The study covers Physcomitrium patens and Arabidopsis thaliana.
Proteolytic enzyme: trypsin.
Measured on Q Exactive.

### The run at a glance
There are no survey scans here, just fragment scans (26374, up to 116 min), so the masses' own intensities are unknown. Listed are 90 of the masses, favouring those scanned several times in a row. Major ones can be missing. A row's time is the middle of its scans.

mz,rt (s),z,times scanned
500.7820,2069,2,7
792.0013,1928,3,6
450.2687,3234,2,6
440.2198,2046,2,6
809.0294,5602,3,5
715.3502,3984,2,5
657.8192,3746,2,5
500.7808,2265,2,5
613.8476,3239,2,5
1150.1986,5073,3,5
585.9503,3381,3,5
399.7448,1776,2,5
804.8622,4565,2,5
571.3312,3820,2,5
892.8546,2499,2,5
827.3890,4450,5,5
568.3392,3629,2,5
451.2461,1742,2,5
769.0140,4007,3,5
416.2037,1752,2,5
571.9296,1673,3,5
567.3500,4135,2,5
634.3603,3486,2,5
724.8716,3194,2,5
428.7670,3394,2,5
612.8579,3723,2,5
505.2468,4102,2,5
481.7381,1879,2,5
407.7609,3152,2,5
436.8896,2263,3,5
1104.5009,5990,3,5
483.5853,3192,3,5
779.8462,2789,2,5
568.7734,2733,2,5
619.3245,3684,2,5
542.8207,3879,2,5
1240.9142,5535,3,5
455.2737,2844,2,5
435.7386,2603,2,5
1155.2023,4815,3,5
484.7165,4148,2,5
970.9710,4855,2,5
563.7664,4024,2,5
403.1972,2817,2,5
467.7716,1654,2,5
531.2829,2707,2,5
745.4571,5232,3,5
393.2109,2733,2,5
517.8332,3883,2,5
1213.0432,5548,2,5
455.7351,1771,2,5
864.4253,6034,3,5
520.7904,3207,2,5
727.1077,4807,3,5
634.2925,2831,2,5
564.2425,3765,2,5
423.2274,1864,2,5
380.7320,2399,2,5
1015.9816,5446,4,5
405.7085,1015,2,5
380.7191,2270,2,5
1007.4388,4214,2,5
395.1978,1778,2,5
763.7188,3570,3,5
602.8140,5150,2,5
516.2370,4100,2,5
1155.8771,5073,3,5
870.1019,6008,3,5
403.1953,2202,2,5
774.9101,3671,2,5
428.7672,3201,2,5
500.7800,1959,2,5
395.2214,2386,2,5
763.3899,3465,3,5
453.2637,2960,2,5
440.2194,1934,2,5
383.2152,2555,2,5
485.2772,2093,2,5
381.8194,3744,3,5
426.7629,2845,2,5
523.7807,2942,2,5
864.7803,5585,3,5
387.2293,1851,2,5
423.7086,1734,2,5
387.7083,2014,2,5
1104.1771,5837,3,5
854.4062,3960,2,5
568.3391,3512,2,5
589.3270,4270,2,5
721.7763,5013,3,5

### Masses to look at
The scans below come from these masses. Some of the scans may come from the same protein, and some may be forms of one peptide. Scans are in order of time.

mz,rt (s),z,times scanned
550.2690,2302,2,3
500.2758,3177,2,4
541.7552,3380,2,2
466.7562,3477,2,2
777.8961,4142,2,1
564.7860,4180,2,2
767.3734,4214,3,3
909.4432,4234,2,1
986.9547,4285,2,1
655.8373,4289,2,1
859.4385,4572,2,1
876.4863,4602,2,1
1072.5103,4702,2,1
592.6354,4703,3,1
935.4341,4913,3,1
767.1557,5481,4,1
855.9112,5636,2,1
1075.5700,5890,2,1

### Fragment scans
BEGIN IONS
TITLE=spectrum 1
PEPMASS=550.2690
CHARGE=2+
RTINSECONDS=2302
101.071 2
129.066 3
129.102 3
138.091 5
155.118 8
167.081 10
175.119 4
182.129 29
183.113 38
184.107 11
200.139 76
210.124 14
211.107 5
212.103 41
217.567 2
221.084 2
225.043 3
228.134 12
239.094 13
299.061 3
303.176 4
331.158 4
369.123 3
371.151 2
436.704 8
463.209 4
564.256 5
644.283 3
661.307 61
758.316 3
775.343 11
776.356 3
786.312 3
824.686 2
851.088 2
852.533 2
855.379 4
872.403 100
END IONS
Fragment ions: y1 at 175.119, y3 at 303.176, y4 at 463.209, y5 at 564.256, y6 at 661.307, y6++ at 331.158, y7 at 775.343, y8 at 872.403, y8++ at 436.704, b2 at 228.134, y6-NH3 at 644.283, y7-NH3 at 758.316, y8-NH3 at 855.379, b2-H2O at 210.124, b2-NH3 at 211.107, a1 at 101.071, a2 at 200.139, int GA at 129.066, int PN-CO at 184.107, int PN at 212.103
Best hit: QVPNPTC[+57.0215]GAR
Posterior probability: 0.99

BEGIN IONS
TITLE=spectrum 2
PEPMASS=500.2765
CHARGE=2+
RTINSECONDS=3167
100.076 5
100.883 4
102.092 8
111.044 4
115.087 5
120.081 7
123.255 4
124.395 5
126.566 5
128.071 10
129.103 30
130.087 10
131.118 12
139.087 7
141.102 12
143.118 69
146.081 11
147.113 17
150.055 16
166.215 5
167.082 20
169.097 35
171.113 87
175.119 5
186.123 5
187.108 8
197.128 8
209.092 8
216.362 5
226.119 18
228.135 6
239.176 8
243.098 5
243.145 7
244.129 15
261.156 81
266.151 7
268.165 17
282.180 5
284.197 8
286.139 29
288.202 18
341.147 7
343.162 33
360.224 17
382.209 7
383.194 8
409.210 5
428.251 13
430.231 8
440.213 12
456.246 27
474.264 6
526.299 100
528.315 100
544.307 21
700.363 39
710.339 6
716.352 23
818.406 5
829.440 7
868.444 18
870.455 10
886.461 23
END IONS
Fragment ions: y1 at 147.113, y2 at 261.156, y3 at 360.224, y5 at 544.307, y7 at 716.352, y8 at 829.440, y9 at 886.461, b2 at 171.113, b3 at 284.197, b5 at 456.246, y1-H2O at 129.103, y1-NH3 at 130.087, y2-H2O at 243.145, y2-NH3 at 244.129, y9-H2O at 868.444, a2 at 143.118, a5 at 428.251, int GLG at 228.135, int LGD at 286.139, int GLGD at 343.162
Best hit: IGLGDP[+15.9949]AVNK
Posterior probability: 0.70
Next best: another sequence or form (confidence 0.30)

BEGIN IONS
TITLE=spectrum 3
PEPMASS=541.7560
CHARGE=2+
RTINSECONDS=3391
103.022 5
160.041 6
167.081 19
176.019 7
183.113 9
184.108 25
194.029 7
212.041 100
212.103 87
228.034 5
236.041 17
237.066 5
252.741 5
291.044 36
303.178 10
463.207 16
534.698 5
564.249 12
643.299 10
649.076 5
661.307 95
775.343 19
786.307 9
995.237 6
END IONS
Compared with scan 1, the neutral mass is about 17.03 Da lighter. Shared peaks include that scan's y3, y4, y5, y6 and y7.
Fragment ions: y3 at 303.178, y4 at 463.207, y5 at 564.249, y6 at 661.307, y7 at 775.343, y6-H2O at 643.299, a2 at 183.113
Best hit: [-17.0265]-QVPNPTC[+57.0215]GAR
Posterior probability: 0.99

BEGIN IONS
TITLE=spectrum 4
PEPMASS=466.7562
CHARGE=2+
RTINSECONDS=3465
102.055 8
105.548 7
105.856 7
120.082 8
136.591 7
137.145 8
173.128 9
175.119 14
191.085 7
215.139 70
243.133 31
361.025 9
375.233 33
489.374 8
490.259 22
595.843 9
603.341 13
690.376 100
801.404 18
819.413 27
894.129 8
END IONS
Fragment ions: y1 at 175.119, y3 at 375.233, y4 at 490.259, y5 at 603.341, y6 at 690.376, y7 at 819.413, b2 at 243.133, y7-H2O at 801.404, a2 at 215.139, immonium E at 102.055
Best hit: LESLDLSR
Posterior probability: 0.99

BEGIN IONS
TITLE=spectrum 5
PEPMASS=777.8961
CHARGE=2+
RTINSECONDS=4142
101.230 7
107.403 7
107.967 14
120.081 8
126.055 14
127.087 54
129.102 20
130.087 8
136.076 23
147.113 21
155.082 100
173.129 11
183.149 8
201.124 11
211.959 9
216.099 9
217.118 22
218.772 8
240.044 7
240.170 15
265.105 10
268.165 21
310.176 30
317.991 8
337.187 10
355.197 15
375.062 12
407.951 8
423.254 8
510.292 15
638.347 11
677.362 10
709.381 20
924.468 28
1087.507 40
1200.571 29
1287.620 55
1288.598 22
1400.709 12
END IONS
Fragment ions: y1 at 147.113, y2 at 310.176, y3 at 423.254, y4 at 510.292, y5 at 638.347, y6 at 709.381, y8 at 924.468, y9 at 1087.507, y11 at 1287.620, y12 at 1400.709, b2 at 155.082, b3 at 268.165, b4 at 355.197, y1-H2O at 129.102, y1-NH3 at 130.087, b4-H2O at 337.187, a2 at 127.087, a3 at 240.170, int LS-CO at 173.129, int LS at 201.124, int SQ at 216.099, immonium Y at 136.076
Best hit: GPLSLM[+31.9898]SQAQSIYK
Posterior probability: 0.90

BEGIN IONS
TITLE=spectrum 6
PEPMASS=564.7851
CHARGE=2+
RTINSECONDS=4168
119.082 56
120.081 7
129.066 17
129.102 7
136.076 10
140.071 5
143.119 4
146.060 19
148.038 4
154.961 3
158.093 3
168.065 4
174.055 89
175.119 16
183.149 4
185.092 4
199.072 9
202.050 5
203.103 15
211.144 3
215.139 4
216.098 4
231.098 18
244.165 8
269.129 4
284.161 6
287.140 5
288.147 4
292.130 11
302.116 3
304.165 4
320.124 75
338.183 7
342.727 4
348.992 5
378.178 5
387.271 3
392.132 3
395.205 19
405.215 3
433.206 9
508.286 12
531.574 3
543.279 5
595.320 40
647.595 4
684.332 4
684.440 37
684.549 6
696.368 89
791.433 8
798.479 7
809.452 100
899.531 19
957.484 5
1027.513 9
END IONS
Fragment ions: y1 at 175.119, y2 at 338.183, y3 at 395.205, y4 at 508.286, y5 at 595.320, y6 at 696.368, y7 at 809.452, y8 at 1027.513, b2 at 320.124, b3 at 433.206, y1-NH3 at 158.093, y3-NH3 at 378.178, y7-H2O at 791.433, b2-H2O at 302.116, a2 at 292.130, a3 at 405.215, int LT at 215.139, immonium Y at 136.076
Best hit: TW[+31.9898]LTSLGYR
Posterior probability: 0.90

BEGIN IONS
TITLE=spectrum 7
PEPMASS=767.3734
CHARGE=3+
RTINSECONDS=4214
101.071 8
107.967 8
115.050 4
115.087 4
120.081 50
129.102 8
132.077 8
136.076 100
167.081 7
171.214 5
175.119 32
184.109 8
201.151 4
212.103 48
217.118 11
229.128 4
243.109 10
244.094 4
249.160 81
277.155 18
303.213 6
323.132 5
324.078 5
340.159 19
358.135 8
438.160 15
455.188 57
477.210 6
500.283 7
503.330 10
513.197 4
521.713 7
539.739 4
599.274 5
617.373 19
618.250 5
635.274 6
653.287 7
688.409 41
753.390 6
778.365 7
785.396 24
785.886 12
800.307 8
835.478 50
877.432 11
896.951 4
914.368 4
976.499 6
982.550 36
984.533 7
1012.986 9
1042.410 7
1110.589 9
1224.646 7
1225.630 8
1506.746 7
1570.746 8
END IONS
Fragment ions: y1 at 175.119, y2 at 303.213, y4 at 503.330, y5 at 617.373, y6 at 688.409, y7 at 835.478, y8 at 982.550, y10 at 1224.646, y13++ at 785.396, b2 at 277.155, a2 at 249.160, int PN-CO at 184.109, int PN at 212.103, int NQ at 243.109, int QD at 244.094, int PNQ at 340.159, int NQD at 358.135, int PNQD at 455.188, int PNQDPT at 653.287, immonium Q at 101.071, immonium F at 120.081, immonium Y at 136.076
Best hit: LYPNQDPTM[+15.9949]NQFFANSLKR
Posterior probability: 0.99

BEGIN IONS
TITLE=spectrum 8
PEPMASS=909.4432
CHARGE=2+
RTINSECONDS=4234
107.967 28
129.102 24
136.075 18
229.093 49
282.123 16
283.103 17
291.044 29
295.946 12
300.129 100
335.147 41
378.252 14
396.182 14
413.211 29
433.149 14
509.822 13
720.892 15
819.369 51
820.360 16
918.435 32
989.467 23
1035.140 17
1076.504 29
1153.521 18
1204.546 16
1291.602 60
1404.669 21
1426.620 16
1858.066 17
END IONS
Fragment ions: y2 at 335.147, y7 at 819.369, y8 at 918.435, y9 at 989.467, y10 at 1076.504, y11 at 1204.546, y12 at 1291.602, y13 at 1404.669, b2 at 229.093, b3 at 300.129, b4 at 413.211, y3-NH3 at 433.149, b3-H2O at 282.123, b3-NH3 at 283.103, b4-NH3 at 396.182
Best hit: NNALLSQSAVGALQDC[+57.0215]R with an M+1 precursor
Posterior probability: 0.90

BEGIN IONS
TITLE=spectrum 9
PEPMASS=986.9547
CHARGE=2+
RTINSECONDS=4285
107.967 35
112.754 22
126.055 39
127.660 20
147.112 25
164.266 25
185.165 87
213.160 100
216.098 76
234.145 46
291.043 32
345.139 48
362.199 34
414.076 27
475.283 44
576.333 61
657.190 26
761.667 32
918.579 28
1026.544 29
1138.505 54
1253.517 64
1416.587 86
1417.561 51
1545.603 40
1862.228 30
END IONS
Fragment ions: y1 at 147.112, y2 at 234.145, y3 at 362.199, y4 at 475.283, y5 at 576.333, y9 at 1138.505, y10 at 1253.517, y11 at 1416.587, b2 at 213.160, a2 at 185.165, int SQ at 216.098, int SQE at 345.139
Best hit: VLSQEYDDC[+57.0215]TWTLQSK
Posterior probability: 0.99

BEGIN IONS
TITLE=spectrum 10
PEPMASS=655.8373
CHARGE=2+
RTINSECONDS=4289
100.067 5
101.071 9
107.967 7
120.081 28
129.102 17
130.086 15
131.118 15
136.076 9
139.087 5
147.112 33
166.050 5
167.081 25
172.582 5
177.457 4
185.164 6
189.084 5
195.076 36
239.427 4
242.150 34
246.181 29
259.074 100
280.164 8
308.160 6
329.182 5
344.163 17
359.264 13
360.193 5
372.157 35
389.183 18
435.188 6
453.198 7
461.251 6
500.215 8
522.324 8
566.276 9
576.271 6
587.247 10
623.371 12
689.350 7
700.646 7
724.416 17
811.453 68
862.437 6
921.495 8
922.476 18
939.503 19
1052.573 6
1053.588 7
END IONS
Fragment ions: y1 at 147.112, y2 at 246.181, y3 at 359.264, y4 at 522.324, y5 at 623.371, y6 at 724.416, y7 at 811.453, y8 at 939.503, b2 at 259.074, b3 at 372.157, b4 at 500.215, b5 at 587.247, y1-H2O at 129.102, y1-NH3 at 130.086, y8-H2O at 921.495, y8-NH3 at 922.476, y8-H2O++ at 461.251, b2-CH4SO at 195.076, b3-CH4SO at 308.160, a3 at 344.163, int ST at 189.084, int LQ at 242.150, int LQS at 329.182, int M[+15.9949]LQ at 389.183, int STTY at 453.198, immonium Q at 101.071, immonium Y at 136.076
Best hit: [-17.0265]-QM[+15.9949]LQSTTYIVK
Posterior probability: 0.99

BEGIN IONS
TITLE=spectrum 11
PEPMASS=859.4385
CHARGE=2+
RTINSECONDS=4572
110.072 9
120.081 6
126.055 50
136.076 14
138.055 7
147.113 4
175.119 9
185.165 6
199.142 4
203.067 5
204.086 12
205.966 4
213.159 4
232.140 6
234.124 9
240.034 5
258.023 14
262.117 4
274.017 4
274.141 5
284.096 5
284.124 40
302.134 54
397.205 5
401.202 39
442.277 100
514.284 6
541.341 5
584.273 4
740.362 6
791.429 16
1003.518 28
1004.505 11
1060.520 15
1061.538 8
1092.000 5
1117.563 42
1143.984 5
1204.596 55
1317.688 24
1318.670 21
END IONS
Fragment ions: y1 at 175.119, y2 at 232.140, y4 at 442.277, y5 at 541.341, y9 at 1003.518, y11 at 1117.563, y12 at 1204.596, y13 at 1317.688, b2 at 203.067, b3 at 302.134, b4 at 401.202, b5 at 514.284, b3-H2O at 284.124, a3 at 274.141, int VL-CO at 185.165, int VV at 199.142, int VL at 213.159, immonium Y at 136.076
Best hit: DSVVLSGGP[+15.9949]DYAVPLGR
Posterior probability: 0.35
Next best: another sequence or form (confidence 0.65)

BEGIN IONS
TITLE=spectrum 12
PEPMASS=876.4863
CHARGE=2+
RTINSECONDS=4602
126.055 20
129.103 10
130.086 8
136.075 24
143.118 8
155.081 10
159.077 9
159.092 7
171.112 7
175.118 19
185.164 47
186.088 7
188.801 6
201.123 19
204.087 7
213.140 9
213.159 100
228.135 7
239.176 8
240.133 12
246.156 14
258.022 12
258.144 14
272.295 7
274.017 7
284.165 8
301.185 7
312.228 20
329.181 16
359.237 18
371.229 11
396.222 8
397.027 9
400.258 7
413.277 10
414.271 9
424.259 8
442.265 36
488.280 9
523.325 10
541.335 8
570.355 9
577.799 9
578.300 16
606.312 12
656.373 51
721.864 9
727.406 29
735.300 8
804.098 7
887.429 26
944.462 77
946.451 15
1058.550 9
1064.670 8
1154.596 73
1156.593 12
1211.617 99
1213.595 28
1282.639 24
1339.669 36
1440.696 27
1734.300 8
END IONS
Fragment ions: y1 at 175.118, y2 at 246.156, y3 at 359.237, y4 at 488.280, y6 at 656.373, y7 at 727.406, y8 at 887.429, y9 at 944.462, y11 at 1154.596, y11++ at 577.799, y12 at 1211.617, y12++ at 606.312, y13 at 1282.639, y14 at 1339.669, b2 at 213.159, b3 at 312.228, b4 at 413.277, b6 at 541.335, b6-H2O at 523.325, a2 at 185.164, int LG-CO at 143.118, int GP at 155.081, int TG at 159.077, int LG at 171.112, int GAG at 186.088, int VT at 201.123, int APA at 240.133, int VTG at 258.144, int VTGA at 329.181, int LVTG at 371.229
Best hit: VLVTGAGPLGC[+57.0215]APAELAR
Posterior probability: 0.90

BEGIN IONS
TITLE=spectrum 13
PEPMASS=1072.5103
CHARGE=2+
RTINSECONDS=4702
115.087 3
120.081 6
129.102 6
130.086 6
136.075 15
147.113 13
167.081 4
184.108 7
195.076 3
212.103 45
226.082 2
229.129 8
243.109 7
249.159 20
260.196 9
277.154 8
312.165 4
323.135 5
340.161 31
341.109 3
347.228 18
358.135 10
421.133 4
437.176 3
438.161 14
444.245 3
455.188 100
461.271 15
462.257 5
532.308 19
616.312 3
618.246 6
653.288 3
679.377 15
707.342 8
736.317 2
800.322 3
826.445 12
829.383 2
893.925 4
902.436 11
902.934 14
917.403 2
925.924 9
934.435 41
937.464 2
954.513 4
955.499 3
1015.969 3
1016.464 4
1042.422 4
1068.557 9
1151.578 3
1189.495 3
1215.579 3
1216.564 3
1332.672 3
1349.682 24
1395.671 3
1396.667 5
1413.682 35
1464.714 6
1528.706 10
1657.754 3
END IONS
Against scan 7, the neutral mass is about 156.09 Da lighter. Recurring here: that scan's b2. Shifted by that mass: that scan's y4 to 347.228 (y3 here), y5 to 461.271 (y4 here), y6 to 532.308 (y5 here), y7 to 679.377 (y6 here), y8 to 826.445 (y7 here).
Fragment ions: y1 at 147.113, y2 at 260.196, y3 at 347.228, y4 at 461.271, y5 at 532.308, y6 at 679.377, y7 at 826.445, y10 at 1215.579, y12 at 1413.682, y12++ at 707.342, y13 at 1528.706, y16++ at 934.435, y17++ at 1015.969, b2 at 277.154, b5 at 616.312, y1-H2O at 129.102, y1-NH3 at 130.086, y4-NH3 at 444.245, y10-CH4SO at 1151.578, y12-CH4SO at 1349.682, y12-H2O at 1395.671, y13-CH4SO at 1464.714, y16-CH4SO++ at 902.436, y16-NH3++ at 925.924, a2 at 249.159, int PN-CO at 184.108, int PN at 212.103, int NQ at 243.109, int PNQ at 340.161, int NQD at 358.135, int PNQD at 455.188, int PNQDPT at 653.288, immonium F at 120.081, immonium Y at 136.075, y16-CH4SO++ 13C at 902.934, y17++ 13C at 1016.464, y12-H2O 13C at 1396.667
Best hit: LYPNQDPTM[+15.9949]NQFFANSLK
Posterior probability: 0.99

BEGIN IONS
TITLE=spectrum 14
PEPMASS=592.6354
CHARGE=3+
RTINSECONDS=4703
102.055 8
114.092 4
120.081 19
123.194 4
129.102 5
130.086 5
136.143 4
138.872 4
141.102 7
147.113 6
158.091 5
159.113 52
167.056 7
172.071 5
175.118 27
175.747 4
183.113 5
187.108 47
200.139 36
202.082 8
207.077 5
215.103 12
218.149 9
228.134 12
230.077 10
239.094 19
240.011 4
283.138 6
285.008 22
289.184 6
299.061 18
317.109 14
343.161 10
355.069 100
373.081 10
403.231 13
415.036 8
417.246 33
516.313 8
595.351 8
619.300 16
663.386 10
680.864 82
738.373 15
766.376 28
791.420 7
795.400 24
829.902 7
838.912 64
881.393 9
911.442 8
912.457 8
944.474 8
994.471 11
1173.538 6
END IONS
Fragment ions: y1 at 175.118, y3 at 417.246, y5 at 619.300, y6 at 766.376, y7 at 881.393, y8 at 994.471, y11++ at 680.864, y12++ at 738.373, y13++ at 795.400, y14++ at 838.912, b2 at 187.108, y1-NH3 at 158.091, y14-H2O++ at 829.902, b3-H2O at 283.138, a2 at 159.113, int SN at 202.082, int ND at 230.077, int SND at 317.109, int PIRID at 595.351, immonium E at 102.055, immonium F at 120.081
Best hit: VSNDPIRIDFSDLER
Posterior probability: 0.99

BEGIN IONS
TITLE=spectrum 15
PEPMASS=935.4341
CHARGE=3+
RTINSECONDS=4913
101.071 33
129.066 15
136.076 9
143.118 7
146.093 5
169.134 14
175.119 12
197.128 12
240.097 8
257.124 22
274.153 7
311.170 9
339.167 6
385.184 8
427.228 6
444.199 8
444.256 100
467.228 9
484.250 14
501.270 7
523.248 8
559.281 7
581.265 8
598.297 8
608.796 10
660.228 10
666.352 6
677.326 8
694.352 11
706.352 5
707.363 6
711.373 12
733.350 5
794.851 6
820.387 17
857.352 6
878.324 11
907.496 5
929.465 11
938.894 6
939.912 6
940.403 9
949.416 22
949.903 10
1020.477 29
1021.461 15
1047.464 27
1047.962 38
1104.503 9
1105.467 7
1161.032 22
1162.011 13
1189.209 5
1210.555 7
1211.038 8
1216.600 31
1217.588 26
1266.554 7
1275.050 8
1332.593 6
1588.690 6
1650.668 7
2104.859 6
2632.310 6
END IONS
Fragment ions: y1 at 175.119, y4 at 444.256, y5 at 559.281, y6 at 706.352, y7 at 820.387, y9 at 1020.477, y11 at 1216.600, y11++ at 608.796, y17++ at 949.416, y19++ at 1047.464, y21++ at 1161.032, y22++ at 1210.555, b2 at 129.066, b3 at 257.124, b4 at 385.184, b5 at 484.250, b6 at 598.297, b7 at 711.373, b9 at 907.496, b15 at 1588.690, y4-NH3 at 427.228, y17-H2O++ at 940.403, b3-NH3 at 240.097, b5-NH3 at 467.228, b6-NH3 at 581.265, b7-NH3 at 694.352, a2 at 101.071, int PV-CO at 169.134, int PV at 197.128, y19++ 13C at 1047.962
Best hit: GAQQVNLPVPEGC[+57.0215]TDPVAENFDPTAR and a sodium ion in place of a proton (+21.982 Da), position not fixed by the fragments
Posterior probability: 0.90

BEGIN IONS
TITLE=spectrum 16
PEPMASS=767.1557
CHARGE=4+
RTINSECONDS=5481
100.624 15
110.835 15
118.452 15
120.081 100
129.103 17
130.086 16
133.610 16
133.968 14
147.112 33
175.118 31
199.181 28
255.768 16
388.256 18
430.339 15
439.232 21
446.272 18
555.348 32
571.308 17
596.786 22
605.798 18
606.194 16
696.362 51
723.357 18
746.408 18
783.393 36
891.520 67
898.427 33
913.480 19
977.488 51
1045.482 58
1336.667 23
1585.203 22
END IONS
Fragment ions: y1 at 175.118, y3 at 439.232, y6 at 696.362, y7 at 783.393, y8 at 898.427, y9 at 1045.482, b5 at 555.348, b9 at 891.520, b9++ at 446.272, immonium F at 120.081
Best hit: KVVDLPPAAIAFNPSTGAGTIFDSGTVYTR
Posterior probability: 0.90

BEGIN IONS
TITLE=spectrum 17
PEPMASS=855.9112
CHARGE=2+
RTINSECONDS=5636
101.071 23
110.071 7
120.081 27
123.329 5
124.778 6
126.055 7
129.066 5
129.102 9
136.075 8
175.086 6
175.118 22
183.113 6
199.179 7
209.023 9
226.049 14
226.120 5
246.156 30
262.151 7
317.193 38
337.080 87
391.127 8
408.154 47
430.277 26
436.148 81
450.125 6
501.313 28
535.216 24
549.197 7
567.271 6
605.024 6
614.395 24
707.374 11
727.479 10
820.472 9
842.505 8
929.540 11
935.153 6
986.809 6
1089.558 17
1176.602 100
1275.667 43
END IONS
Fragment ions: y1 at 175.118, y2 at 246.156, y3 at 317.193, y4 at 430.277, y5 at 501.313, y6 at 614.395, y7 at 727.479, y8 at 842.505, y9 at 929.540, y10 at 1089.558, y11 at 1176.602, y12 at 1275.667, b2 at 209.023, b3 at 337.080, b4 at 436.148, b5 at 535.216, a4 at 408.154, int SC[+57.0215]SD at 450.125, immonium Q at 101.071
Best hit: C[+47.9847]GQVVSC[+57.0215]SDILALAAR
Posterior probability: 0.85
Next best: another sequence or form (confidence 0.15)

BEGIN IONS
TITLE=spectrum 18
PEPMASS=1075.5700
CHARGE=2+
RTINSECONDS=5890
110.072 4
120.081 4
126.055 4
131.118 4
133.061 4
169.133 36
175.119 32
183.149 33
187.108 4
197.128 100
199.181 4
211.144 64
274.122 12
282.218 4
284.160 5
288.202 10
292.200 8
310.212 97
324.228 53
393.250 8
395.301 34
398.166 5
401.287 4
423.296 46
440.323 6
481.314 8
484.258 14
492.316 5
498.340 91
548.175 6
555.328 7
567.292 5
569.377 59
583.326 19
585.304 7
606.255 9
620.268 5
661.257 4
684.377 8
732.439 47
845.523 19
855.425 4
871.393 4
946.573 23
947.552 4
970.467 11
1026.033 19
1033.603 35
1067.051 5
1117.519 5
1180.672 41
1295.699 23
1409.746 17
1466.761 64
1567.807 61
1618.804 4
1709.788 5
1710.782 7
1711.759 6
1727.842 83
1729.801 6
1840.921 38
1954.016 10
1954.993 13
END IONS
Fragment ions: y1 at 175.119, y2 at 288.202, y3 at 401.287, y4 at 498.340, y5 at 569.377, y6 at 732.439, y7 at 845.523, y8 at 946.573, y9 at 1033.603, y10 at 1180.672, y11 at 1295.699, y12 at 1409.746, y13 at 1466.761, y14 at 1567.807, y15 at 1727.842, y16 at 1840.921, y17 at 1954.016, y18++ at 1026.033, b2 at 197.128, b3 at 310.212, b4 at 423.296, b5 at 583.326, b6 at 684.377, b9 at 970.467, y4-NH3 at 481.314, b3-H2O at 292.200, a2 at 169.133, a3 at 282.218, a4 at 395.301, a5 at 555.328, precursor-NH3++ at 1067.051, int PI-CO at 183.149, int PI at 211.144, int IC[+57.0215] at 274.122, int PII at 324.228, int PIIC[+57.0215] at 484.258, int PIIC[+57.0215]T at 585.304, immonium F at 120.081
Best hit: VPIIC[+57.0215]TGNDFSTLYAPLIR
Posterior probability: 0.99

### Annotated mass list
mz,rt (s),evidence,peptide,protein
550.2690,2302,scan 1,QVPNPTC[+57.0215]GAR,MOJ9.20
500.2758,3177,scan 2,IGLGDP[+15.9949]AVNK (uncertain),"Bifunctional inhibitor/plant lipid transfer protein/seed storage helical domain-containing protein (A0A654ESF6), if the peptide is right"
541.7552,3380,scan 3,[-17.0265]-QVPNPTC[+57.0215]GAR,MOJ9.20
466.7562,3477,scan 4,LESLDLSR,Leucine-rich repeat (LRR) family protein (Q9FW48) (or a close relative)
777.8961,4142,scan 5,GPLSLM[+31.9898]SQAQSIYK,MOJ9.20
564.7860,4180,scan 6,TW[+31.9898]LTSLGYR,Uncharacterized protein (A0A178UIR5)
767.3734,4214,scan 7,LYPNQDPTM[+15.9949]NQFFANSLKR,PER12
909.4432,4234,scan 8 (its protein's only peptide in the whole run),NNALLSQSAVGALQDC[+57.0215]R with an M+1 precursor,PME41 (rests on one peptide)
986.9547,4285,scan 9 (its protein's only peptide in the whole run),VLSQEYDDC[+57.0215]TWTLQSK,Uncharacterized protein AT4g34150 (O49490) (rests on one peptide)
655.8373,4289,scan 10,[-17.0265]-QM[+15.9949]LQSTTYIVK,MOJ9.20
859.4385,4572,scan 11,DSVVLSGGP[+15.9949]DYAVPLGR (only a guess),"PER12, if the peptide is right"
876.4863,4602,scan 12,VLVTGAGPLGC[+57.0215]APAELAR,At5g18430
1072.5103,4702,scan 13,LYPNQDPTM[+15.9949]NQFFANSLK,PER12
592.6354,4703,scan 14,VSNDPIRIDFSDLER,hypothetical protein (A0A384L8P4)
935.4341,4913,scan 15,"GAQQVNLPVPEGC[+57.0215]TDPVAENFDPTAR, carrying a sodium ion in place of a proton (+21.982 Da) at an undetermined site",RCA
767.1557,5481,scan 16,KVVDLPPAAIAFNPSTGAGTIFDSGTVYTR,MOJ9.20
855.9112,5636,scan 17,C[+47.9847]GQVVSC[+57.0215]SDILALAAR,PER12
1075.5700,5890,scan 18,VPIIC[+57.0215]TGNDFSTLYAPLIR,RCA

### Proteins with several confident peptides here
- Scans 1, 3, 5, 10 and 16: 4 peptides of Eukaryotic aspartyl protease family protein (MOJ9.20, F4K5B9). These scans cover residues 108-118, 175-184, 242-255 and 312-341 of its 455 residues.
- Scans 7, 13 and 17: 3 peptides of Peroxidase 12 (PER12, Q96520). These scans cover residues 134-149 and 227-245 of its 358 residues. Scan 11 may belong here too.
- Scans 15 and 18: 2 peptides of Ribulose bisphosphate carboxylase/oxygenase activase, chloroplastic (RCA, P10896). These scans cover residues 278-296 and 439-464 of its 474 residues.